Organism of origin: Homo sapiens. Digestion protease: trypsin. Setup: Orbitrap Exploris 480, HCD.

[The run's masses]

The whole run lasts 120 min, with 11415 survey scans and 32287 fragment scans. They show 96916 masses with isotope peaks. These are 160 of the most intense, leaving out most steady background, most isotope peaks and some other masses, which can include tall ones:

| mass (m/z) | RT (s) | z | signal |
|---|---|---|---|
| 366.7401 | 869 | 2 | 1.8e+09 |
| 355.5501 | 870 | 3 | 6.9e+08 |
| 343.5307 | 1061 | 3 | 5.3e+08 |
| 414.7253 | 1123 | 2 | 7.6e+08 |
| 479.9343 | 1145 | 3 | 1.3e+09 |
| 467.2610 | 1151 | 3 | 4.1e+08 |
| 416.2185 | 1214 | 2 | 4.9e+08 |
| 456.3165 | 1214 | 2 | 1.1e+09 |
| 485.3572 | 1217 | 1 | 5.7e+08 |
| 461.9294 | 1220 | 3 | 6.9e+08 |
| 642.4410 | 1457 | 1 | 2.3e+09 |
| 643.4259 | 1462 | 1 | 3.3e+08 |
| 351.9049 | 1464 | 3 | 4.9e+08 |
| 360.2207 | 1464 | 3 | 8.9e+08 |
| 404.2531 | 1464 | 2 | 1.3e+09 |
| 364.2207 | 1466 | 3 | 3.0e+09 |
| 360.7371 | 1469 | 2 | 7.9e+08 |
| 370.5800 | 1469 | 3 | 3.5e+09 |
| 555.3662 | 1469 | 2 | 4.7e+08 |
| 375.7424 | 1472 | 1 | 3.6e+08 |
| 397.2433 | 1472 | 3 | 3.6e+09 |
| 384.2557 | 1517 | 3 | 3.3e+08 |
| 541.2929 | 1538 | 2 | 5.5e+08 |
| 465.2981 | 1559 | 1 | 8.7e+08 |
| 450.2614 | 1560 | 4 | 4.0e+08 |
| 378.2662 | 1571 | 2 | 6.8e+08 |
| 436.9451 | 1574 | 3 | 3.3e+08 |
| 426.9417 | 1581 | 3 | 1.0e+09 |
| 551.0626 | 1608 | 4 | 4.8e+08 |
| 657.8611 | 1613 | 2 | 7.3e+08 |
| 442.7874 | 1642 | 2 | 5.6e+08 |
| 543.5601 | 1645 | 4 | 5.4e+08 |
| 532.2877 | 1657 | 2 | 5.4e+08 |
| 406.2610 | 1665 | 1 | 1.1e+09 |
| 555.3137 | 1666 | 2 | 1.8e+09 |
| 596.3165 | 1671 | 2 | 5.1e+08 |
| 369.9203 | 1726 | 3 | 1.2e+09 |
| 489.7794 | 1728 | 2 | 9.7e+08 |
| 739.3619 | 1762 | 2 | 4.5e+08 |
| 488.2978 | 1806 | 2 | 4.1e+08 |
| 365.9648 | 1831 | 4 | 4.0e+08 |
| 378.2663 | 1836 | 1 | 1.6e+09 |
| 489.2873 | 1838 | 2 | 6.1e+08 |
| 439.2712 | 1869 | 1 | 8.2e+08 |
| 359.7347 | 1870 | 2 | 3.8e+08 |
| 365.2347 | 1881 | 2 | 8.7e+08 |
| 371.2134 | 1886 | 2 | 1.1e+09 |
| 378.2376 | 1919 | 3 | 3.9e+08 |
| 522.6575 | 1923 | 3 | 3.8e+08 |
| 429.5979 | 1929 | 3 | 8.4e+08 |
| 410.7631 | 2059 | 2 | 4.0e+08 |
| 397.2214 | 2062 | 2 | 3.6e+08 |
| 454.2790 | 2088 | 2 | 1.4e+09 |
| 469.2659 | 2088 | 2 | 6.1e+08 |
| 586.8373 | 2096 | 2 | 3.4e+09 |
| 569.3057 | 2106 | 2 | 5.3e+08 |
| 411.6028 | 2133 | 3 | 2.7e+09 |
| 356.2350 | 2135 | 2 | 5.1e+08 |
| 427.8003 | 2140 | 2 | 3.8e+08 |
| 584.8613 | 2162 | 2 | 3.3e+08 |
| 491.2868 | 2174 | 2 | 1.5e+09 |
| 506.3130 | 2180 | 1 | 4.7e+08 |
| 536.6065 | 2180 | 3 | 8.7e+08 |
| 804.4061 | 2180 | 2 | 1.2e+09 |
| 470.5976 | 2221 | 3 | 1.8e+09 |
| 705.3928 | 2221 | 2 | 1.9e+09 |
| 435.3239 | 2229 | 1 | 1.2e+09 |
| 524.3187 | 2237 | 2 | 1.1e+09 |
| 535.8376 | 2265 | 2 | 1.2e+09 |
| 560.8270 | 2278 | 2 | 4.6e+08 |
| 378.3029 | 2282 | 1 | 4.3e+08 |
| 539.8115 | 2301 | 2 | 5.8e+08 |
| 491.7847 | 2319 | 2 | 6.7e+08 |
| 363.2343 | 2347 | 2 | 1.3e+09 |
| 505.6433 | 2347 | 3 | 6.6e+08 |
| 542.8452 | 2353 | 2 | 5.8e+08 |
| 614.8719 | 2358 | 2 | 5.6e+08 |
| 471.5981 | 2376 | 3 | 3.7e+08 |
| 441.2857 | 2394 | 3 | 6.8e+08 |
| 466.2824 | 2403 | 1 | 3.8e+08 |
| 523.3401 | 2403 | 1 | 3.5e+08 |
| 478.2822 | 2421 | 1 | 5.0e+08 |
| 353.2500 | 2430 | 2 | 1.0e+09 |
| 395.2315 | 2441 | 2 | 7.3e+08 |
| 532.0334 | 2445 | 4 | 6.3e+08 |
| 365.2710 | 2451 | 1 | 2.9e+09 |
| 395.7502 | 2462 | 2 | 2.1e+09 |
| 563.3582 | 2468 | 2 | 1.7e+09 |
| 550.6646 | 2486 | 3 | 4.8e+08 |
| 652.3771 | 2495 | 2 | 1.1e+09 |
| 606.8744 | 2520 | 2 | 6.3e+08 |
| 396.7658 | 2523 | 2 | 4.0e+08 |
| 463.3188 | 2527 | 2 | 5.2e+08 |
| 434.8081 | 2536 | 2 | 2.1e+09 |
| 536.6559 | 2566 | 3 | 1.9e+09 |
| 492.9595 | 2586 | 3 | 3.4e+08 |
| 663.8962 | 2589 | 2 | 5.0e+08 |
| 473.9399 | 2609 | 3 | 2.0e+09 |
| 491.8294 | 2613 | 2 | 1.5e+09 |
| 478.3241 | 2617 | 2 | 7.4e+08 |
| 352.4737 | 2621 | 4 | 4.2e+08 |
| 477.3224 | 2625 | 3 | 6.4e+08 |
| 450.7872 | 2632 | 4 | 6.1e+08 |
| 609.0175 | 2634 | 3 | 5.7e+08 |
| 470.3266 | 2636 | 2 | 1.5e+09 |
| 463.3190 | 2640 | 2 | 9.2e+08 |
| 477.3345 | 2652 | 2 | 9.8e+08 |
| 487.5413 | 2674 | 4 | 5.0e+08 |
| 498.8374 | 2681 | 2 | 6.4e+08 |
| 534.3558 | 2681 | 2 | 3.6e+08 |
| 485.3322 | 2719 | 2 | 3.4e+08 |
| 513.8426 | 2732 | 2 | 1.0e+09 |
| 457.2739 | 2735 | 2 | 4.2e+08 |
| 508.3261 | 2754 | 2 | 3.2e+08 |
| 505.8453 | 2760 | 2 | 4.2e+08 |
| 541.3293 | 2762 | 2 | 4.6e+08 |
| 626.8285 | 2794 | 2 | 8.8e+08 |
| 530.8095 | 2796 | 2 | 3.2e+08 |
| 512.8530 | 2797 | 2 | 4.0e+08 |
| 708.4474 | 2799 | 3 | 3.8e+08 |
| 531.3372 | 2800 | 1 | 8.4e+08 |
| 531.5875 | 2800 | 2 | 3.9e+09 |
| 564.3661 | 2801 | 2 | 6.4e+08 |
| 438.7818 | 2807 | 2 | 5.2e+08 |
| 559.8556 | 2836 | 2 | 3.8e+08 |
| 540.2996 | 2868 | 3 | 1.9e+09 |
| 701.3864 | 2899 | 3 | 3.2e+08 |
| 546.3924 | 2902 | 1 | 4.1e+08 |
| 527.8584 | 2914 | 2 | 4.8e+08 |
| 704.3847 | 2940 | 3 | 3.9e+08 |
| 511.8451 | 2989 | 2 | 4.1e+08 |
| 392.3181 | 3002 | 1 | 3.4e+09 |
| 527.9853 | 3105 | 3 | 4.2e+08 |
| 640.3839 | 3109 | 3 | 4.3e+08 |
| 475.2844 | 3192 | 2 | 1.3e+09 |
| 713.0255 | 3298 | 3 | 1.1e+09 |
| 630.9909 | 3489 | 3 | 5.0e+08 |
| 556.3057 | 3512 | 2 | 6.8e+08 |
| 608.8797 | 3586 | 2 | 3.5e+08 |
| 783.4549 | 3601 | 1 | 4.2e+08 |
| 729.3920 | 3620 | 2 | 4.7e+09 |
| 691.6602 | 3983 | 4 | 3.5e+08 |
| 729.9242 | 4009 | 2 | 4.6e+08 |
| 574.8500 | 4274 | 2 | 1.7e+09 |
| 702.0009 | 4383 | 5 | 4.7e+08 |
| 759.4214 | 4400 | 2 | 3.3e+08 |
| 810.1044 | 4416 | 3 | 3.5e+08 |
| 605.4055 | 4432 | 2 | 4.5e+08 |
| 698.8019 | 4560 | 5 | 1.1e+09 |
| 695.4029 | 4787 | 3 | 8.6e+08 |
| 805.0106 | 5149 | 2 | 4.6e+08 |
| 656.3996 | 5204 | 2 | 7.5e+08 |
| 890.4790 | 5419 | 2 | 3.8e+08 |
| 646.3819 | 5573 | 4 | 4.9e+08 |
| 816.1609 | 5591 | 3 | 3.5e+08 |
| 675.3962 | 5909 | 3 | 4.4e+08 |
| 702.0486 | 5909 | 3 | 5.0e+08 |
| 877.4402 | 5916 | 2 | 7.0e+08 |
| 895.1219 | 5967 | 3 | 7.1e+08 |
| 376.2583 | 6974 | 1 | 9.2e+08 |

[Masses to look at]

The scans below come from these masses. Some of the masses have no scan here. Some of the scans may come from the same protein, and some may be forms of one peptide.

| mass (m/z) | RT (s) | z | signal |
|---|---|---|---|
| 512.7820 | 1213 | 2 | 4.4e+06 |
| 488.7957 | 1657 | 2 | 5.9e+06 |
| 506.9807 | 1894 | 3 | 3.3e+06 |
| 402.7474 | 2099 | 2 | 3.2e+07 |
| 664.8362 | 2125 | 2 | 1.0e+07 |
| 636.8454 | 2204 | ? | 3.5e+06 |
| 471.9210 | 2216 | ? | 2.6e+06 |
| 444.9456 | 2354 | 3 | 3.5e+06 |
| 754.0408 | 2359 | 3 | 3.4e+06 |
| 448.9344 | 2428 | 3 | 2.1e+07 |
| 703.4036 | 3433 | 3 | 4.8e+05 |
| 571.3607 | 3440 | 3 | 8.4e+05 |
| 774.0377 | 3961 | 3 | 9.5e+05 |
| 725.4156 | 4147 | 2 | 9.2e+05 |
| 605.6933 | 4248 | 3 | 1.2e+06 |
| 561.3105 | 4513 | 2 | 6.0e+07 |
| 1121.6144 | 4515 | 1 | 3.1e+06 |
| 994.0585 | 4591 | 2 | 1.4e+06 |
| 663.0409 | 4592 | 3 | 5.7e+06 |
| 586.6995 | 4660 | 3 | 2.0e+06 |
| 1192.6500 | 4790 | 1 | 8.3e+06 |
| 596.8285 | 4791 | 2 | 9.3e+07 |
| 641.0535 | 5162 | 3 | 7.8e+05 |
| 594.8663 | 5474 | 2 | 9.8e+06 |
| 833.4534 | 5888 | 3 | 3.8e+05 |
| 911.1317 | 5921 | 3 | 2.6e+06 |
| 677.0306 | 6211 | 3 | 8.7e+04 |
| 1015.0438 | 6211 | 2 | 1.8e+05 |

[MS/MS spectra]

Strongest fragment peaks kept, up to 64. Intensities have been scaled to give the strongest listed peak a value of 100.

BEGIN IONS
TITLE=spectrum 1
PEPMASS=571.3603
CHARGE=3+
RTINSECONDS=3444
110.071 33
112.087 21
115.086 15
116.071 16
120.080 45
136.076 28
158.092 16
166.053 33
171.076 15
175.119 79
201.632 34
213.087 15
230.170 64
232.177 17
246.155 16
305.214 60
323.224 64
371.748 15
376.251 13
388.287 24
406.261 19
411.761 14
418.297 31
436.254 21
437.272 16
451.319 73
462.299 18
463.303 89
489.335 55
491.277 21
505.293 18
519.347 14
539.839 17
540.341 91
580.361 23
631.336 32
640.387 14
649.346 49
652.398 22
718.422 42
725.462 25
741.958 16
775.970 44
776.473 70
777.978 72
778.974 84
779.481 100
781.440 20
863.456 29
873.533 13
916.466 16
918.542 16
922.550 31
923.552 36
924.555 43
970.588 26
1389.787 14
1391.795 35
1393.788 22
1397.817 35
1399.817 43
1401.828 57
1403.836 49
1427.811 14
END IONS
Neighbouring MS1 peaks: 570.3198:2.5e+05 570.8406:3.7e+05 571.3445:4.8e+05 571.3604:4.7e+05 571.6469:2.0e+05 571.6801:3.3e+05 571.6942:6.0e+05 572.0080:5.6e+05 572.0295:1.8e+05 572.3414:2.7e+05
Fragment annotation: 112.087 Imm-R-NH3, 305.214 whole tag, 371.748 b4²⁺, 411.761 b5-NH3²⁺, 418.297 b1, 437.272 y5²⁺, 451.319 y1, 489.335 b2, 580.361 y2, 725.462 b4-NH3, 873.533 y5, 970.588 y6
Proposed peptide: (tmtpro)-LAPRPPPVEK(tmtpro)
Certainty: confident
Source protein: Inositol 1,4,5-triphosphate receptor associated 1 (IRAG1, Q9Y6F6)

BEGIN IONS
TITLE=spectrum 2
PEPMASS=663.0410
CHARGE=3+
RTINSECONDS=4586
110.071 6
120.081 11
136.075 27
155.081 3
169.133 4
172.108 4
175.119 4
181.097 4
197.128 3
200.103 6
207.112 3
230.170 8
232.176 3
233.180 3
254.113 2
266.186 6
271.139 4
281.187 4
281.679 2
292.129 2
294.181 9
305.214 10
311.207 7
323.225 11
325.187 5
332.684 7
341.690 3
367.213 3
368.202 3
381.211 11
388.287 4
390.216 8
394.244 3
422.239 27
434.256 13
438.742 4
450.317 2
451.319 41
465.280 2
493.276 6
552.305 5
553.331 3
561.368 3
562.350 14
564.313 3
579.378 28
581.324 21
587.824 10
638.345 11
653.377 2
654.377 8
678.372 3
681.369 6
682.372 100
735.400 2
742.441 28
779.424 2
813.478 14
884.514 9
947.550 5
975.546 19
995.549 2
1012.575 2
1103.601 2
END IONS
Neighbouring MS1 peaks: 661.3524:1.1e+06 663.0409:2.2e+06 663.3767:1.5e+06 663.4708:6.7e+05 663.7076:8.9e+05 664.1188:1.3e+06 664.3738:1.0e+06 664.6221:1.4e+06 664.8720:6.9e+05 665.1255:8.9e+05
Fragment annotation: 120.081 Imm-F, 136.075 Imm-Y, 169.133 int. PV-CO, 172.108 int. QA-CO, 197.128 int. PV, 200.103 int. QA, 271.139 int. QAA, 281.679 y2-NH3²⁺, 292.129 int. YQ, 294.181 int. PPV, 305.214 whole tag, 325.187 int. PVQ, 422.239 int. PPVQ, 434.256 b1, 451.319 y1, 493.276 int. PPVQA, 553.331 a2, 561.368 y2-H2O, 562.350 y2-NH3, 564.313 int. PPVQAA, 579.378 y2, 581.324 b2, 653.377 y9²⁺, 654.377 a3, 682.372 b3, 742.441 y3, 779.424 b4, 813.478 y4, 884.514 y5, 947.550 a6, 975.546 b6, 995.549 y6-NH3, 1012.575 y6, 1103.601 b7
Proposed peptide: (tmtpro)-EFTPPVQAAYQK(tmtpro)
Certainty: confident
Source protein: Hemoglobin subunit beta (HBB, P68871) (or a close relative)

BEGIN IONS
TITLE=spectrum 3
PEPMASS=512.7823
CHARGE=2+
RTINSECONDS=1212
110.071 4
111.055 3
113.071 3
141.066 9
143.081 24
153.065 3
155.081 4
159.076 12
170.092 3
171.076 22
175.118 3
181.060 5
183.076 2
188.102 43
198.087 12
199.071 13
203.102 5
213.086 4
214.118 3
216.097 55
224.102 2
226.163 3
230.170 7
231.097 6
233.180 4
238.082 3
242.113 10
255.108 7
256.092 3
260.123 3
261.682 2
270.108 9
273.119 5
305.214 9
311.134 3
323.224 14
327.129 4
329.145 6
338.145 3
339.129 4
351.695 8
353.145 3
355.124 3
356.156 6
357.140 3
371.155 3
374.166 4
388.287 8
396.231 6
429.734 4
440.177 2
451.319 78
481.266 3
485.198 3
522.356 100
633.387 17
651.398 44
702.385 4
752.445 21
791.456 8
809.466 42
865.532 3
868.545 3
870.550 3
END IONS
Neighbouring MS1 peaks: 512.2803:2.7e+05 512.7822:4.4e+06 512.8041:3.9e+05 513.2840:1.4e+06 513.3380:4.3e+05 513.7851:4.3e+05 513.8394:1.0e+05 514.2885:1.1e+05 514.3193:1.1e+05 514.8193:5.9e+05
Fragment annotation: 141.066 int. TG-H2O, 159.076 int. TG, 188.102 a2, 198.087 b2-H2O, 199.071 b2-NH3, 203.102 int. TE-CO, 213.086 int. TE-H2O, 216.097 b2, 231.097 int. TE, 242.113 int. TGT-H2O, 255.108 b3-H2O, 256.092 b3-NH3, 260.123 int. TGT, 273.119 b3, 305.214 whole tag, 356.156 b4-H2O, 357.140 b4-NH3, 374.166 b4, 396.231 y5-H2O²⁺, 451.319 y1, 485.198 b5-H2O, 522.356 y2, 633.387 y3-H2O, 651.398 y3, 752.445 y4, 791.456 y5-H2O, 809.466 y5
Proposed peptide: NTGTEAK(tmtpro)
Certainty: confident
Source protein: BOS complex subunit NOMO1 (NOMO1, Q15155) (or a close relative)

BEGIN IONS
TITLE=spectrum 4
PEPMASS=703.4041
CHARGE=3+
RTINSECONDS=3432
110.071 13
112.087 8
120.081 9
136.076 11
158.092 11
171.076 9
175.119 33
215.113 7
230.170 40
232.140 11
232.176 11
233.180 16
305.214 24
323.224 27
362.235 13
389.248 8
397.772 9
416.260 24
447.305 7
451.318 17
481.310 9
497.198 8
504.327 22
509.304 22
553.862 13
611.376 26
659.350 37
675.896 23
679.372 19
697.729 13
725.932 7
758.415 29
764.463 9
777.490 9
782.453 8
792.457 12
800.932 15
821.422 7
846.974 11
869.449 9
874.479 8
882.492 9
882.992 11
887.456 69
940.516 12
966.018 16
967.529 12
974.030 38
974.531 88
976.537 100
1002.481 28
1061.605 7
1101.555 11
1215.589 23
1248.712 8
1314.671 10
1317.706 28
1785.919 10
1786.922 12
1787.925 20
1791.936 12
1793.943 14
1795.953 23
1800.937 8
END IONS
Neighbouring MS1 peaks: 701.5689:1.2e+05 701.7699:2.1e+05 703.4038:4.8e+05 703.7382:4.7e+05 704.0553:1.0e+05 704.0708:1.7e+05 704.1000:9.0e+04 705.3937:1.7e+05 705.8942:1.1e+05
Fragment annotation: 112.087 Imm-R-NH3, 158.092 y1-NH3, 175.119 y1, 215.113 y2-NH3, 232.140 y2, 305.214 whole tag, 362.235 b1, 397.772 b2²⁺, 416.260 y4, 447.305 b3²⁺, 504.327 b4²⁺, 553.862 b5²⁺, 611.376 b6²⁺, 659.350 y7, 675.896 b7²⁺, 697.729 prec-NH3³⁺, 758.415 y8, 782.453 b10²⁺, 846.974 b11²⁺, 869.449 y9-H2O, 882.492 b12²⁺, 882.992 b12²⁺+i, 887.456 y9, 1002.481 y10, 1101.555 y11, 1215.589 y12, 1314.671 y13
Proposed peptide: (tmtpro)-GK(tmtpro)VNVDEVGGEALGR
Certainty: confident
Source protein: Hemoglobin subunit beta (HBB, P68871) (or a close relative)

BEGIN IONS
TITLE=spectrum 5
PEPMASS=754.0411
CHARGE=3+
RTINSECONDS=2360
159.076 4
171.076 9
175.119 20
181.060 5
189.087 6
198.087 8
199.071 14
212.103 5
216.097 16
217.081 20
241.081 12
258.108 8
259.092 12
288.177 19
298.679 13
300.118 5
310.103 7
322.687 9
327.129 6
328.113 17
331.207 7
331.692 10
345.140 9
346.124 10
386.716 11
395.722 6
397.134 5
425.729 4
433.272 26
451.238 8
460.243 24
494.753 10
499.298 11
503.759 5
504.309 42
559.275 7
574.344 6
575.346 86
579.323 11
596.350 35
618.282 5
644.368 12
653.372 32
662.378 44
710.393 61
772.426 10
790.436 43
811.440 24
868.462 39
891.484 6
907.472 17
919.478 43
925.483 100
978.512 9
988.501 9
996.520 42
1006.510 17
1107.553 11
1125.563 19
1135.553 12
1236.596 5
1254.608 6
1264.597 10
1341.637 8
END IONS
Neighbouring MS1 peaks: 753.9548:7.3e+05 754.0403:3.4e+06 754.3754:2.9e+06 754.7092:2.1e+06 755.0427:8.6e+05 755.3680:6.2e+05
Fragment annotation: 159.076 int. AS, 175.119 y1, 189.087 int. ES-CO, 198.087 int. SQ-H2O, 199.071 int. ES-H2O, 212.103 int. GGP, 216.097 int. SQ, 217.081 int. ES, 241.081 int. EE-H2O, 258.108 int. QE, 259.092 int. EE, 298.679 y6²⁺, 327.129 int. SQE-H2O, 328.113 int. ESE-H2O, 331.207 y3, 345.140 int. SQE, 346.124 int. ESE, 425.729 y10-H2O²⁺, 433.272 b1, 499.298 y5, 504.309 b2, 575.346 b3, 579.323 y6-NH3, 596.350 y6, 644.368 b4-H2O, 653.372 y7, 662.378 b4, 710.393 y8, 772.426 b5-H2O, 790.436 b5, 811.440 y9, 868.462 y10, 891.484 a6, 907.472 y11-H2O, 919.478 b6, 925.483 y11, 978.512 y12-H2O, 988.501 b7-H2O, 996.520 y12, 1006.510 b7, 1107.553 y13-H2O, 1125.563 y13, 1135.553 b8, 1236.596 y14-H2O, 1254.608 y14, 1264.597 b9, 1341.637 y15
Proposed peptide: (tmtpro)-QAASQESEEAGGTGGPPAGVR
Certainty: confident
Source protein: KN motif and ankyrin repeat domain-containing protein 2 (KANK2, Q63ZY3)

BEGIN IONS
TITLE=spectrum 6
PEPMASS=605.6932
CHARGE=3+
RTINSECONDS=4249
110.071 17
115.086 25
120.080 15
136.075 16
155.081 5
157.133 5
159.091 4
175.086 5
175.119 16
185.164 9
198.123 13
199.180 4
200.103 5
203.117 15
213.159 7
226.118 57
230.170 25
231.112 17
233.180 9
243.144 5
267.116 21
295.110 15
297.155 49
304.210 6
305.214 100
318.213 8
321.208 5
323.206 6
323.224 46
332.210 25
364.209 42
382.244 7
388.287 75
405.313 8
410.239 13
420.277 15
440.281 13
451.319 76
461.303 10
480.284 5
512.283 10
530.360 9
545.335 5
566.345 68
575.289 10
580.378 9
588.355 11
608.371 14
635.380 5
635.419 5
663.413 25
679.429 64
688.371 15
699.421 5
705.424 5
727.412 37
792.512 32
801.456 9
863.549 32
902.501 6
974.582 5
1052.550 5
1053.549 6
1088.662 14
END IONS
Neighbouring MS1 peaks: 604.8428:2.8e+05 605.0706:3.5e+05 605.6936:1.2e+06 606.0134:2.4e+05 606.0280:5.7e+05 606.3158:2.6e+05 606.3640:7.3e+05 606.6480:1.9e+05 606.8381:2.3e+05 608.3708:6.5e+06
Fragment annotation: 120.080 Imm-F, 231.112 b2-CH4SO, 267.116 a2, 295.110 b2, 297.155 int. PQA, 305.214 whole tag, 364.209 b3²⁺, 410.239 int. PQAL, 451.319 y1, 512.283 b6²⁺, 566.345 y2, 663.413 b3-CH4SO, 679.429 y3, 699.421 a3, 727.412 b3, 792.512 y4, 863.549 y5, 974.582 y6-NH3, 1088.662 y7
Proposed peptide: M(ox)FK(tmtpro)PQALLDK(tmtpro)
Certainty: confident
Source protein: Fermitin family homolog 2 (FERMT2, Q96AC1)

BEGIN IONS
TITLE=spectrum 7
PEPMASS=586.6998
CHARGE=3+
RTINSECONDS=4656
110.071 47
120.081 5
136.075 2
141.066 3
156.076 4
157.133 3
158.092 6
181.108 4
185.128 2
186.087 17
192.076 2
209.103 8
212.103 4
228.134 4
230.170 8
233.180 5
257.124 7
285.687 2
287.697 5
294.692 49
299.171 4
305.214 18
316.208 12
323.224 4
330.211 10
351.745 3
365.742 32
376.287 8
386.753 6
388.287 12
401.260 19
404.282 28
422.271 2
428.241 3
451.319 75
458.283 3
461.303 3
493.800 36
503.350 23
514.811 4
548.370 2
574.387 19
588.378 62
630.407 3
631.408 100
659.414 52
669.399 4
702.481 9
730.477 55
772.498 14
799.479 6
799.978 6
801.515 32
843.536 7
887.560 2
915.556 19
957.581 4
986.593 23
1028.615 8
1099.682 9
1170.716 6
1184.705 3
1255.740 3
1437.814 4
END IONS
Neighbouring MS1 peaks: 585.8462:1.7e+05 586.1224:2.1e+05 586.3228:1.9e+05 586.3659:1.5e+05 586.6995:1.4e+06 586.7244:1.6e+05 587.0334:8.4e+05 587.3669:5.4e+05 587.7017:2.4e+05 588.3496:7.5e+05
Fragment annotation: 110.071 Imm-H, 157.133 int. AL-CO, 158.092 int. AN-CO, 181.108 int. AH-CO, 185.128 int. AL, 186.087 int. AN, 209.103 int. AH, 228.134 int. VAG, 257.124 int. ANA, 294.692 y2²⁺, 299.171 int. NAL, 305.214 whole tag, 330.211 y3²⁺, 376.287 a1, 386.753 y4²⁺, 404.282 b1, 422.271 y5²⁺, 451.319 y1, 503.350 b2, 514.811 y7²⁺, 574.387 b3, 588.378 y2, 631.408 b4, 659.414 y3, 669.399 y11-NH3²⁺, 702.481 a5, 730.477 b5, 772.498 y4, 801.515 b6, 843.536 y5, 887.560 a7, 915.556 b7, 957.581 y6, 986.593 b8, 1028.615 y7, 1099.682 b9, 1170.716 b10, 1184.705 y9, 1255.740 y10
Proposed peptide: (tmtpro)-VVAGVANALAHK(tmtpro)
Certainty: confident
Source protein: Hemoglobin subunit beta (HBB, P68871) (or a close relative)

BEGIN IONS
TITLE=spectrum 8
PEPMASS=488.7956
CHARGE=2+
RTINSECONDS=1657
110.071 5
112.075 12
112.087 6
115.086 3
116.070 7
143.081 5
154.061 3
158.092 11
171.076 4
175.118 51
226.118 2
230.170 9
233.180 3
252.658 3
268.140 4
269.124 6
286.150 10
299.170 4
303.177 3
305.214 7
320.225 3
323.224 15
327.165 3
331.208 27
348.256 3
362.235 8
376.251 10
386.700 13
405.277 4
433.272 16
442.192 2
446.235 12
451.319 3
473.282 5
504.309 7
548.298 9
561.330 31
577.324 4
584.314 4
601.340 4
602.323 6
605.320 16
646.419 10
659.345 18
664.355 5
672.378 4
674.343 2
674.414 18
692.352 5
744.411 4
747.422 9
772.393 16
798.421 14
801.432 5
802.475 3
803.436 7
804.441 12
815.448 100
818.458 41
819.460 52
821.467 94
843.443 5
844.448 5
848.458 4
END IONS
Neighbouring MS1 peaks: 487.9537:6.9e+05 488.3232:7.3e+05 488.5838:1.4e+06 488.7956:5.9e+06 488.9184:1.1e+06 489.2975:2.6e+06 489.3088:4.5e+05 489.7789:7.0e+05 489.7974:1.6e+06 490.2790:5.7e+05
Fragment annotation: 112.087 Imm-R-NH3, 158.092 y1-NH3, 175.118 y1, 286.150 y2-NH3, 299.170 int. GLQ, 303.177 y2, 305.214 whole tag, 362.235 b1, 405.277 a2, 433.272 b2, 473.282 y4, 504.309 b3, 561.330 b4, 646.419 a5, 674.414 b5, 802.475 b6
Proposed peptide: (tmtpro)-GAAGLQR
Certainty: leaning
Source protein: PAS domain-containing serine/threonine-protein kinase (PASK, Q96RG2), if the peptide is right

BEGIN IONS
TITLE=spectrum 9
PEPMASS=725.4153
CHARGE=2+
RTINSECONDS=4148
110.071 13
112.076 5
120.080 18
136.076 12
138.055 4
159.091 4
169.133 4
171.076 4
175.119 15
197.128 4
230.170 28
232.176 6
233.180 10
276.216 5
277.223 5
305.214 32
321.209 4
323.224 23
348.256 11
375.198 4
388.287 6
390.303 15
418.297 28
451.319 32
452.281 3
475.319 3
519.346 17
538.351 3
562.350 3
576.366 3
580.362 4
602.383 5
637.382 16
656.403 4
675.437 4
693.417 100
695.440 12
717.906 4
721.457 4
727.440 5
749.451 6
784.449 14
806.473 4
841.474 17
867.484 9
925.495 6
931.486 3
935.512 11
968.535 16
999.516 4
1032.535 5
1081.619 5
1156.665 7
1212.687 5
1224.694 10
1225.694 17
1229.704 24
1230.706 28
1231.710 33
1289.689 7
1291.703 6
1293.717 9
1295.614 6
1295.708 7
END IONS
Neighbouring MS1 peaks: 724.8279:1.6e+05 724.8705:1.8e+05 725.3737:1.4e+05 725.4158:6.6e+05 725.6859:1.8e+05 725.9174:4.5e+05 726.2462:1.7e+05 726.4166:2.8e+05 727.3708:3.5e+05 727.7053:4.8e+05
Fragment annotation: 120.080 Imm-F, 305.214 whole tag, 390.303 a1, 418.297 b1, 451.319 y1, 519.346 b2, 562.350 y2-H2O, 580.362 y2, 602.383 b3-CH4SO, 637.382 y3, 693.417 prec-CH4SO²⁺, 749.451 b4-CH4SO, 784.449 y4, 806.473 b5-CH4SO, 867.484 y5-CH4SO, 931.486 y5, 935.512 b6-CH4SO, 968.535 y6-CH4SO, 999.516 b6, 1032.535 y6
Proposed peptide: (tmtpro)-LTM(ox)FGEK(tmtpro)
Certainty: confident
Source protein: Myosin regulatory light polypeptide 9 (MYL9, P24844) (or a close relative)

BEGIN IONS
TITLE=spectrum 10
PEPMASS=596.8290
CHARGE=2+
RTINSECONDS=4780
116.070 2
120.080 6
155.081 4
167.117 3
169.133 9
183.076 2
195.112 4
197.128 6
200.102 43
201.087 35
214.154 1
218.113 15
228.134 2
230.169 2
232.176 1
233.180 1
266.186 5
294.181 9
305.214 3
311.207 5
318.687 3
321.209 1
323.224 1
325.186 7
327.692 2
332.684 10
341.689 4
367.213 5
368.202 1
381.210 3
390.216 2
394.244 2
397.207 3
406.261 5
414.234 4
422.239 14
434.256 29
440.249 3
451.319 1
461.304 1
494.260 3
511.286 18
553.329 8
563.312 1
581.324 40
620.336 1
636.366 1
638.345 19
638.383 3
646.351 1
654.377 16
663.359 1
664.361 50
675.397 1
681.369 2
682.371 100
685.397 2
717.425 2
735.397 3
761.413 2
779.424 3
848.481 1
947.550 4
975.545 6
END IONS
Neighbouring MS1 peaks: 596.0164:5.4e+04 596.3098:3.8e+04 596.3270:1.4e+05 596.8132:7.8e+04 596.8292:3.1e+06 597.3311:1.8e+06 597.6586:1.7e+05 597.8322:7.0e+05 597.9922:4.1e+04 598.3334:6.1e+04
Relative to scan 2, the neutral mass is about 794.46 Da lighter. The peaks in common include scan 2's b1, b2, b3, b4 and b6. Shifted by that mass: that scan's y6 to 218.113 (y2 here).
Fragment annotation: 120.080 Imm-F, 167.117 int. PP-CO, 169.133 int. PV-CO, 195.112 int. PP, 197.128 int. PV, 200.102 y2-H2O, 201.087 y2-NH3, 218.113 y2, 228.134 int. VQ, 294.181 int. PPV, 305.214 whole tag, 325.186 int. PVQ, 397.207 y4-NH3, 406.261 a1, 414.234 y4, 422.239 int. PPVQ, 434.256 b1, 494.260 y5-NH3, 511.286 y5, 553.329 a2, 563.312 b2-H2O, 581.324 b2, 654.377 a3, 664.361 b3-H2O, 682.371 b3, 761.413 b4-H2O, 779.424 b4, 947.550 a6, 975.545 b6
Proposed peptide: (tmtpro)-EFTPPVQA
Certainty: confident
Source protein: Hemoglobin subunit beta (HBB, P68871) (or a close relative)

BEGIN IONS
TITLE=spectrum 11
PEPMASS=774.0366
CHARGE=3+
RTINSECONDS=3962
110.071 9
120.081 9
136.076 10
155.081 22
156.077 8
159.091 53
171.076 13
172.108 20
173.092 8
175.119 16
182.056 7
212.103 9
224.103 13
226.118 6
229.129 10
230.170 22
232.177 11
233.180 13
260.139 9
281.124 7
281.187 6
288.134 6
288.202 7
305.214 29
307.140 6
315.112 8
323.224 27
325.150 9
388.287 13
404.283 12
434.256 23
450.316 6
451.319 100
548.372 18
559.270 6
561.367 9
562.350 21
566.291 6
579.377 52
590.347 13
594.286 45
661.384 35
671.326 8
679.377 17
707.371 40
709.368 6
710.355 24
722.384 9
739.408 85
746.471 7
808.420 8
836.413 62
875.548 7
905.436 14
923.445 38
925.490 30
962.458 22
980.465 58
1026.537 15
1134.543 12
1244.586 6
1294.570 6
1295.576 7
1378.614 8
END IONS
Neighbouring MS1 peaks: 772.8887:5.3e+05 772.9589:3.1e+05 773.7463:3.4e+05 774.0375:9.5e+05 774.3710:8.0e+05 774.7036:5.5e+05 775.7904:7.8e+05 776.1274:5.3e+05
Fragment annotation: 155.081 int. GP, 159.091 Imm-W, 212.103 int. GPG, 260.139 int. TW-CO, 288.134 int. TW, 305.214 whole tag, 315.112 int. PGC(cam), 434.256 b1, 451.319 y1, 561.367 y2-H2O, 562.350 y2-NH3, 566.291 a2, 579.377 y2, 594.286 b2, 679.377 a3, 707.371 b3, 722.384 y3-NH3, 739.408 y3, 808.420 a4, 836.413 b4, 905.436 b5-H2O, 923.445 b5, 925.490 y4, 962.458 b6-H2O, 980.465 b6, 1026.537 y5, 1134.543 b8, 1294.570 b9, 1295.576 b9+i
Proposed peptide: (tmtpro)-EC(cam)IESGPGC(cam)TWC(cam)QK(tmtpro)
Certainty: confident
Source protein: Integrin beta-2 (ITGB2, P05107)

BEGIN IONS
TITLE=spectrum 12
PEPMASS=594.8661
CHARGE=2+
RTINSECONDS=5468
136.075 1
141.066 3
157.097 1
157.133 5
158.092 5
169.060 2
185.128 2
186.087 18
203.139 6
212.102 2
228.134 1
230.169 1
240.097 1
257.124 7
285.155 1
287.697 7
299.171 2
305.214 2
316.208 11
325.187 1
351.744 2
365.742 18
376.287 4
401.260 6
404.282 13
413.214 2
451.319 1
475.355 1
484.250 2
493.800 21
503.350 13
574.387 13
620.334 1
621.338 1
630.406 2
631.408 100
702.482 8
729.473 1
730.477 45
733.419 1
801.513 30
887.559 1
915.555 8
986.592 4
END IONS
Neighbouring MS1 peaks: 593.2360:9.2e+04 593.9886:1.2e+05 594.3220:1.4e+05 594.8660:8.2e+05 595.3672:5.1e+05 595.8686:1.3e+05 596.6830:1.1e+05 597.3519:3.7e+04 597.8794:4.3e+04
Against scan 7, the neutral mass is about 569.36 Da lighter. Recurring here: that scan's b1, b2, b3, b4, b5, b6, b7 and b8. Shifted by that mass: scan 7's y4 to 203.139 (y2 here).
Fragment annotation: 157.097 int. GV, 158.092 int. AN-CO, 185.128 y2-H2O, 186.087 int. AN, 203.139 y2, 228.134 int. VAG, 257.124 int. ANA, 285.155 int. VAN, 299.171 int. NAL, 305.214 whole tag, 376.287 a1, 404.282 b1, 475.355 a2, 503.350 b2, 574.387 b3, 631.408 b4, 702.482 a5, 730.477 b5, 801.513 b6, 887.559 a7, 915.555 b7, 986.592 b8
Proposed peptide: (tmtpro)-VVAGVANALA
Certainty: confident
Source protein: Hemoglobin subunit beta (HBB, P68871) (or a close relative)

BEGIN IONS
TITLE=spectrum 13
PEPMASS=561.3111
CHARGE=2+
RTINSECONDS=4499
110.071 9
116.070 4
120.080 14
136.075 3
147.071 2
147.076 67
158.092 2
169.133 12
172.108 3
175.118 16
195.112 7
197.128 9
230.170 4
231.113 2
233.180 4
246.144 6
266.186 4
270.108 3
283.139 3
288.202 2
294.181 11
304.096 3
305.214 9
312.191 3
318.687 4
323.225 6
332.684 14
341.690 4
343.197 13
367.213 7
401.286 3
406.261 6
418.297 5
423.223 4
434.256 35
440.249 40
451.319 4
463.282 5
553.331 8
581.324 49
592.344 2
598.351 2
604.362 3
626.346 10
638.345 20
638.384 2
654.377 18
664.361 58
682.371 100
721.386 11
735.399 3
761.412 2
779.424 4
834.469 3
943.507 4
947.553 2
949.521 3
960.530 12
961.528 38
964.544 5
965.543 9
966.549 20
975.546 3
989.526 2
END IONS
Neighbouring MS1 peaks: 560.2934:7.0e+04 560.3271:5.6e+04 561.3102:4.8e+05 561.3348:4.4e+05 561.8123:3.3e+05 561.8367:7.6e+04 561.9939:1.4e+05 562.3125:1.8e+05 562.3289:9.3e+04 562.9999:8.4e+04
Relative to scan 10, the neutral mass is about 71.04 Da lighter. Recurring here: that scan's b1, b2, b3, b4 and b6. Shifted by that mass: that scan's y2 to 147.076 (y1 here), y4 to 343.197 (y3 here), y5 to 440.249 (y4 here).
Fragment annotation: 120.080 Imm-F, 147.076 y1, 169.133 int. PV-CO, 195.112 int. PP, 197.128 int. PV, 246.144 y2, 294.181 int. PPV, 305.214 whole tag, 343.197 y3, 406.261 a1, 423.223 y4-NH3, 434.256 b1, 440.249 y4, 553.331 a2, 581.324 b2, 654.377 a3, 664.361 b3-H2O, 682.371 b3, 761.412 b4-H2O, 779.424 b4, 947.553 a6, 975.546 b6
Proposed peptide: (tmtpro)-EFTPPVQ
Certainty: confident
Source protein: Hemoglobin subunit beta (HBB, P68871) (or a close relative)

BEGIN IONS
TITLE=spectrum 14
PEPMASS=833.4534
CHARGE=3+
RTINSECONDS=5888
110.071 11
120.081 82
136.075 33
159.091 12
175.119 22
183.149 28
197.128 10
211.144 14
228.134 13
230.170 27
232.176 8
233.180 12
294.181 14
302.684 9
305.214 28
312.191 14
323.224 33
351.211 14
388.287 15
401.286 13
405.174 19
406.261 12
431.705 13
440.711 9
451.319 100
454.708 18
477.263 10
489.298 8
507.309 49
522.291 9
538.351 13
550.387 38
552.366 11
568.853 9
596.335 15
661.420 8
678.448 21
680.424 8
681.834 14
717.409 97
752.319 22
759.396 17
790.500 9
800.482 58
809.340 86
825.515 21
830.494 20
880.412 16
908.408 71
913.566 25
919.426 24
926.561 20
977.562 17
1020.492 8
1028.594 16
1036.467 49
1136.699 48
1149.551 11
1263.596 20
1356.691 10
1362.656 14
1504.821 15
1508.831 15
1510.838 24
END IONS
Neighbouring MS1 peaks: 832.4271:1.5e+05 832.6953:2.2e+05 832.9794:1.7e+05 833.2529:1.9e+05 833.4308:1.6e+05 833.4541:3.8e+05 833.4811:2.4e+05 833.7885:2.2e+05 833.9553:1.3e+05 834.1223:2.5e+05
Fragment annotation: 120.081 Imm-F, 183.149 int. PI-CO, 197.128 int. VP, 211.144 int. PI, 228.134 int. VQ, 294.181 int. PIT-H2O, 305.214 whole tag, 312.191 int. PIT, 451.319 y1, 477.263 b2, 550.387 y2, 568.853 y7²⁺, 661.420 y3-NH3, 678.448 y3, 752.319 b4, 809.340 b5, 825.515 y4, 880.412 a6, 908.408 b6, 926.561 y5, 1036.467 b7, 1136.699 y7, 1149.551 b8, 1263.596 b9, 1362.656 b10
Proposed peptide: (tmtpro)-GDC(cam)DGVQINVPITFQVK(tmtpro)
Certainty: confident
Source protein: Integrin beta-2 (ITGB2, P05107)

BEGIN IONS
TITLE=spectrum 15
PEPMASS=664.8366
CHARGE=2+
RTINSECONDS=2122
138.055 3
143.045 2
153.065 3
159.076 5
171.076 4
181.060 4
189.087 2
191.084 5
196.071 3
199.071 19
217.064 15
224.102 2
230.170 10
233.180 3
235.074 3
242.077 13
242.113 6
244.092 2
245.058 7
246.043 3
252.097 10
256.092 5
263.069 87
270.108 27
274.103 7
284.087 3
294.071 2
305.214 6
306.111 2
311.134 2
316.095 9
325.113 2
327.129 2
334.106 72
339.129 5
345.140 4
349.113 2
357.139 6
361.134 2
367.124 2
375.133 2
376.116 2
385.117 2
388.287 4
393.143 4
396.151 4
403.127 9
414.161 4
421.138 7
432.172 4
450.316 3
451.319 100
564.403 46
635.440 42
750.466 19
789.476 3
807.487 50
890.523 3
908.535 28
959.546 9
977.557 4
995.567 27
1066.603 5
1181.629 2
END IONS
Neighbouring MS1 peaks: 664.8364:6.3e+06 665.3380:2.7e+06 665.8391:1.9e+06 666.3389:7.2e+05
Fragment annotation: 159.076 int. AS, 171.076 int. ST-H2O, 189.087 int. ST, 199.071 b2-CH4SO, 235.074 a2, 244.092 int. GDA, 245.058 b2-H2O, 256.092 int. DAS-H2O, 263.069 b2, 270.108 b3-CH4SO, 274.103 int. DAS, 305.214 whole tag, 306.111 a3, 316.095 b3-H2O, 334.106 b3, 345.140 int. TGDA, 357.139 b4-CH4SO, 361.134 int. STGD, 393.143 a4, 403.127 b4-H2O, 421.138 b4, 451.319 y1, 564.403 y2, 635.440 y3, 750.466 y4, 789.476 y5-H2O, 807.487 y5, 890.523 y6-H2O, 908.535 y6, 977.557 y7-H2O, 995.567 y7, 1066.603 y8, 1181.629 y9
Proposed peptide: M(ox)DASTGDAIK(tmtpro)
Certainty: confident
Source protein: Fermitin family homolog 2 (FERMT2, Q96AC1)

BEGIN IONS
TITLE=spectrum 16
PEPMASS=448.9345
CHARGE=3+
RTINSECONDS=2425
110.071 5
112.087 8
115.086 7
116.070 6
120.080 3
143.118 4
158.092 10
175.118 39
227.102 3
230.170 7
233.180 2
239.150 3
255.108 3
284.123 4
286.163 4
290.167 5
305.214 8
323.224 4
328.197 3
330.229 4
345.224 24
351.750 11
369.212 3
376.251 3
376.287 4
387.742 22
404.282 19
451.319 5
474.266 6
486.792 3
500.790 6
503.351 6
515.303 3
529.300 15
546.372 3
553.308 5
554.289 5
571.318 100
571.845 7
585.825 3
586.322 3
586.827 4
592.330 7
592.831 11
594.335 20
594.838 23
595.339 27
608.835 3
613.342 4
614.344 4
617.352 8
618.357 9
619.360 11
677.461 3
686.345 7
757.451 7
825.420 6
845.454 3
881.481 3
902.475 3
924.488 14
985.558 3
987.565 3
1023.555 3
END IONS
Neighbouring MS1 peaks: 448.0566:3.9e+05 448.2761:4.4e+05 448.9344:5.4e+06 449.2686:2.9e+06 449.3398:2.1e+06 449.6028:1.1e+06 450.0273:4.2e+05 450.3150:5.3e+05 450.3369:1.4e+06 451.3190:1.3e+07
Fragment annotation: 112.087 Imm-R-NH3, 158.092 y1-NH3, 175.118 y1, 227.102 int. EP, 284.123 int. PEG, 286.163 y5²⁺, 305.214 whole tag, 323.224 b3²⁺, 328.197 y3-NH3, 345.224 y3, 387.742 b4²⁺, 474.266 y4, 500.790 b6²⁺, 529.300 b7²⁺, 553.308 y5-H2O, 554.289 y5-NH3, 571.318 y5, 757.451 b4-NH3
Proposed peptide: (tmtpro)-LRAEPEGLR
Certainty: tentative

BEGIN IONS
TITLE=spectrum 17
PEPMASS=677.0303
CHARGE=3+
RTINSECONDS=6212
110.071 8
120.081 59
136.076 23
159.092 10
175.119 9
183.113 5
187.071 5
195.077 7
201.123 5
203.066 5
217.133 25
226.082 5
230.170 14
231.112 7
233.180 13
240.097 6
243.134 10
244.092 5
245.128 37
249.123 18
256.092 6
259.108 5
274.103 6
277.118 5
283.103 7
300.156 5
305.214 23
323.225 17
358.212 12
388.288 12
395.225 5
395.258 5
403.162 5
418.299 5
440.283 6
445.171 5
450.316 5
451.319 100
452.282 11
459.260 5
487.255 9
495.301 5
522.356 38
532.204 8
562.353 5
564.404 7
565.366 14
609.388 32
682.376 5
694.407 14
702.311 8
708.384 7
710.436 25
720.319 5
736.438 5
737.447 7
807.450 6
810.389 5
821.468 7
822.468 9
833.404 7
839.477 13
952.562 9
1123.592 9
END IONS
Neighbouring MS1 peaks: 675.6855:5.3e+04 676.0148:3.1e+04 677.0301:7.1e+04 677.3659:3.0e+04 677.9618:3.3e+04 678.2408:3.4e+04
Fragment annotation: 120.081 Imm-F, 183.113 int. SL-H2O, 187.071 int. AD, 201.123 int. SL, 203.066 int. DS, 217.133 int. PF-CO, 243.134 int. LE, 245.128 int. PF, 249.123 a2, 256.092 int. ADS-H2O, 259.108 b2-H2O, 274.103 int. ADS, 277.118 b2, 305.214 whole tag, 358.212 int. IPF, 445.171 b4-H2O, 451.319 y1, 487.255 int. PFLE, 522.356 y2, 532.204 b5-H2O, 609.388 y3, 702.311 b7-H2O, 710.436 y4, 720.319 b7, 821.468 y5-H2O, 833.404 b8, 839.477 y5, 952.562 y6
Proposed peptide: EFADSLGIPFLETSAK(tmtpro)
Certainty: confident
Source protein: Ras-related protein Rab-1A (RAB1A, P62820) (or a close relative)

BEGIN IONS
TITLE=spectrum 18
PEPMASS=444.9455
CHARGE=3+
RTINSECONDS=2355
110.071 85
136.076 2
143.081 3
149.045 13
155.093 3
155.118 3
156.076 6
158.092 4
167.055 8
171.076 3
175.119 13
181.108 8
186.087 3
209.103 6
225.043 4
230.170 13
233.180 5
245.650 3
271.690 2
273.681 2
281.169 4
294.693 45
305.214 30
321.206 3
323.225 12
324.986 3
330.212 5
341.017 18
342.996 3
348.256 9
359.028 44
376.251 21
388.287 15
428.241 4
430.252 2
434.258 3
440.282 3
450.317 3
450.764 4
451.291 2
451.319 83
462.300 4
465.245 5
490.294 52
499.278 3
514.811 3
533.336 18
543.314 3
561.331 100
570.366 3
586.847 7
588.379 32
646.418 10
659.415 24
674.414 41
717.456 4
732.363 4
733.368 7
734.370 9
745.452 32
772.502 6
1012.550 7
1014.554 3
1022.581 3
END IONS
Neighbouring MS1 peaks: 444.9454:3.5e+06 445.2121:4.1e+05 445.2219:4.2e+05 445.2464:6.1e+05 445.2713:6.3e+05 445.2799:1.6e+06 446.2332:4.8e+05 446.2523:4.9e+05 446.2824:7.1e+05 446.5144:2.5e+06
Against scan 7, the neutral mass is about 425.26 Da lighter. Shared peaks include scan 7's y1, y2, y2²⁺, y3, y3²⁺ and y4. Shifted by that mass: scan 7's b6 to 376.251 (b1 here), b7 to 490.294 (b2 here), b8 to 561.331 (b3 here), b9 to 674.414 (b4 here), b10 to 745.452 (b5 here).
Fragment annotation: 110.071 Imm-H, 158.092 int. NA-CO, 181.108 int. AH-CO, 186.087 int. NA, 209.103 int. AH, 294.693 y2²⁺, 305.214 whole tag, 330.212 y3²⁺, 348.256 a1, 376.251 b1, 451.319 y1, 462.300 a2, 490.294 b2, 533.336 a3, 561.331 b3, 570.366 y2-H2O, 588.379 y2, 646.418 a4, 659.415 y3, 674.414 b4, 717.456 a5, 745.452 b5, 772.502 y4
Proposed peptide: (tmtpro)-ANALAHK(tmtpro)
Certainty: confident
Source protein: Hemoglobin subunit beta (HBB, P68871) (or a close relative)

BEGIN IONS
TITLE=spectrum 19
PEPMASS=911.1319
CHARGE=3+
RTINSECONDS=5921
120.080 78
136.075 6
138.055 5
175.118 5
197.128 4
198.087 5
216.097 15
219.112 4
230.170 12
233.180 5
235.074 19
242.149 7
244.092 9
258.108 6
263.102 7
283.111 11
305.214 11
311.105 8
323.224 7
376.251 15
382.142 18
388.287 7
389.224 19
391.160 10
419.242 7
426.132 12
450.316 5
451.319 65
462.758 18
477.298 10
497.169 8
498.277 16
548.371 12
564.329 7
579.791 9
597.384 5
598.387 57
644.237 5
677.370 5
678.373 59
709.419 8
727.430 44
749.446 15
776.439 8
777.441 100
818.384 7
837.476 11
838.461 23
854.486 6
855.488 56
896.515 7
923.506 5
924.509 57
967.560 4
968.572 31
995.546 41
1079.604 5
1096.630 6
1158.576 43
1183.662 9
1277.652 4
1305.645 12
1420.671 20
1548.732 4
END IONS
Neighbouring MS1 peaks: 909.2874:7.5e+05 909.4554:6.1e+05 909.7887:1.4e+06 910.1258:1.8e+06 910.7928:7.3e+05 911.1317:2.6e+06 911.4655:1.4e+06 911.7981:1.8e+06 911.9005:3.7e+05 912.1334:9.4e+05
Fragment annotation: 120.080 Imm-F, 198.087 int. QS-H2O, 216.097 int. QS, 219.112 int. FA, 235.074 int. AM(diox), 242.149 int. QI, 244.092 int. DQ, 258.108 int. QE, 263.102 int. FD, 283.111 int. M(diox)F-CO, 305.214 whole tag, 311.105 int. M(diox)F, 376.251 b1, 382.142 int. FAM(diox), 391.160 int. FDQ, 419.242 y4-H2O²⁺, 426.132 int. M(diox)FD, 451.319 y1, 477.298 b2, 497.169 int. AM(diox)FD, 564.329 b3, 598.387 y2, 678.373 b4, 709.419 y3-H2O, 727.430 y3, 749.446 a5, 777.441 b5, 837.476 y4-H2O, 838.461 y4-NH3, 855.488 y4, 896.515 a6, 924.509 b6, 968.572 y5, 995.546 b7, 1079.604 y6-NH3, 1096.630 y6, 1158.576 b8, 1183.662 y7, 1277.652 a9, 1305.645 b9, 1420.671 b10, 1548.732 b11
Proposed peptide: (tmtpro)-ATSNVFAM(diox)FDQSQIQEFK(tmtpro)
Certainty: fairly confident
Source protein: Myosin regulatory light polypeptide 9 (MYL9, P24844) (or a close relative)

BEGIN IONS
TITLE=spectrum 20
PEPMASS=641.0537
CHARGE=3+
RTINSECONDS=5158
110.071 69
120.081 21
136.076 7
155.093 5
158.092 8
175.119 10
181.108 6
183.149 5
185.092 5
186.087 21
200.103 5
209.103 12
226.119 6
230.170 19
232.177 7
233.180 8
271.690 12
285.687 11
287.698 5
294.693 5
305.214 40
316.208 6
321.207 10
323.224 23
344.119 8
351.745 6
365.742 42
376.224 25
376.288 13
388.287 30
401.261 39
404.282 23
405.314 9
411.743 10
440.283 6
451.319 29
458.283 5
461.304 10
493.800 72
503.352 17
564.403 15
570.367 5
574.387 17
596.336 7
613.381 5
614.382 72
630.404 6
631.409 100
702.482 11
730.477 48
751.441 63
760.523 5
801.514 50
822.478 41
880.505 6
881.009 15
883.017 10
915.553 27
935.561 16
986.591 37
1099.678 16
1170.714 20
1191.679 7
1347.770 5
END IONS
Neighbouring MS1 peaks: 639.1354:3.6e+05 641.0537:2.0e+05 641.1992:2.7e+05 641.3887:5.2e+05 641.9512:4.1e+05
Relative to scan 7, this peptide measures about 163.06 Da heavier. Shared peaks include scan 7's b3, b4, b5, b6, b7, b8, b9 and b10. Moved by the same mass, divided by the ion's charge: scan 7's y1 to 614.382 (y2 here), y2 to 751.441 (y3 here), y2²⁺ to 376.224 (y3²⁺ here), y3 to 822.478 (y4 here), y3²⁺ to 411.743 (y4²⁺ here).
Fragment annotation: 110.071 Imm-H, 136.076 Imm-Y, 158.092 int. AN-CO, 181.108 int. AH-CO, 186.087 int. AN, 209.103 int. AH, 305.214 whole tag, 376.224 y3²⁺, 376.288 a1, 404.282 b1, 411.743 y4²⁺, 503.352 b2, 570.367 int. HK(tmtpro), 574.387 b3, 614.382 y2, 631.409 b4, 702.482 a5, 730.477 b5, 751.441 y3, 801.514 b6, 822.478 y4, 915.553 b7, 935.561 y5, 986.591 b8, 1099.678 b9, 1170.714 b10, 1191.679 y8, 1347.770 y10
Proposed peptide: (tmtpro)-VVAGVANALAHK(tmtpro)Y
Certainty: confident
Source protein: Hemoglobin subunit beta (HBB, P68871) (or a close relative)

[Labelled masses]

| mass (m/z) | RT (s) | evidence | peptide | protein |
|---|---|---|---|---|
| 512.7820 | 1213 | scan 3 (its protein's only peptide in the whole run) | NTGTEAK(tmtpro) | NOMO1 (or a close relative) (rests on one peptide) |
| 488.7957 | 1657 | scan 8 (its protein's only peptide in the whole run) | (tmtpro)-GAAGLQR (uncertain) | PASK, if the peptide is right (rests on one peptide) |
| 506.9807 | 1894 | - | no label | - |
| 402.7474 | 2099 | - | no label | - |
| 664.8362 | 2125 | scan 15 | M(ox)DASTGDAIK(tmtpro) | FERMT2 |
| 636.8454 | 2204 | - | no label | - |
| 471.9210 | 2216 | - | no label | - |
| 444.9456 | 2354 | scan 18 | (tmtpro)-ANALAHK(tmtpro) | HBB (or a close relative) |
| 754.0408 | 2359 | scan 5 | (tmtpro)-QAASQESEEAGGTGGPPAGVR | KANK2 |
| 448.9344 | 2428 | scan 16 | (tmtpro)-LRAEPEGLR (uncertain) | - |
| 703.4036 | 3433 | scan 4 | (tmtpro)-GK(tmtpro)VNVDEVGGEALGR | HBB (or a close relative) |
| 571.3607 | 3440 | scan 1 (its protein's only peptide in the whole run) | (tmtpro)-LAPRPPPVEK(tmtpro) | IRAG1 (rests on one peptide) |
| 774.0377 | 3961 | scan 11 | (tmtpro)-EC(cam)IESGPGC(cam)TWC(cam)QK(tmtpro) | ITGB2 |
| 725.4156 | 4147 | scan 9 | (tmtpro)-LTM(ox)FGEK(tmtpro) | MYL9 (or a close relative) |
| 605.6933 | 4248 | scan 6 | M(ox)FK(tmtpro)PQALLDK(tmtpro) | FERMT2 |
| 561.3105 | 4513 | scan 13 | (tmtpro)-EFTPPVQ | HBB (or a close relative) |
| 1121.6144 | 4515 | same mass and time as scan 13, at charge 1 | (tmtpro)-EFTPPVQ | HBB (or a close relative) |
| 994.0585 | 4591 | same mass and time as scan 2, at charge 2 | (tmtpro)-EFTPPVQAAYQK(tmtpro) | HBB (or a close relative) |
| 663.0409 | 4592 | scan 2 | (tmtpro)-EFTPPVQAAYQK(tmtpro) | HBB (or a close relative) |
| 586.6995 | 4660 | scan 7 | (tmtpro)-VVAGVANALAHK(tmtpro) | HBB (or a close relative) |
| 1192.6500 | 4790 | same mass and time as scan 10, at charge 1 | (tmtpro)-EFTPPVQA | HBB (or a close relative) |
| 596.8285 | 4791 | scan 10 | (tmtpro)-EFTPPVQA | HBB (or a close relative) |
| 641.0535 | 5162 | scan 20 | (tmtpro)-VVAGVANALAHK(tmtpro)Y | HBB (or a close relative) |
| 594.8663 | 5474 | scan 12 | (tmtpro)-VVAGVANALA | HBB (or a close relative) |
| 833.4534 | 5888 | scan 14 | (tmtpro)-GDC(cam)DGVQINVPITFQVK(tmtpro) | ITGB2 |
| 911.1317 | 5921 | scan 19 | (tmtpro)-ATSNVFAM(diox)FDQSQIQEFK(tmtpro) | MYL9 (or a close relative) |
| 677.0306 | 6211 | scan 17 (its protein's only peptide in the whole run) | EFADSLGIPFLETSAK(tmtpro) | RAB1A (or a close relative) (rests on one peptide) |
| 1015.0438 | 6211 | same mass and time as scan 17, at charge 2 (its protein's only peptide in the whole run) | EFADSLGIPFLETSAK(tmtpro) | RAB1A (or a close relative) (rests on one peptide) |

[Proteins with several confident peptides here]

- Scans 2, 4, 7, 10, 12, 13, 18 and 20: 8 peptides of Hemoglobin subunit beta (HBB, P68871). These scans cover residues 17-31 and 122-146 of its 147 residues. 4 of the peptides could also come from a close relative.
- Scans 6 and 15: 2 peptides of Fermitin family homolog 2 (FERMT2, Q96AC1). These scans cover residues 236-245 and 596-605 of its 680 residues.
- Scans 9 and 19: 2 peptides of Myosin regulatory light polypeptide 9 (MYL9, P24844). These scans cover residues 18-35 and 87-93 of its 172 residues. Each could also come from a close relative.
- Scans 11 and 14: 2 peptides of Integrin beta-2 (ITGB2, P05107). These scans cover residues 35-48 and 398-414 of its 769 residues.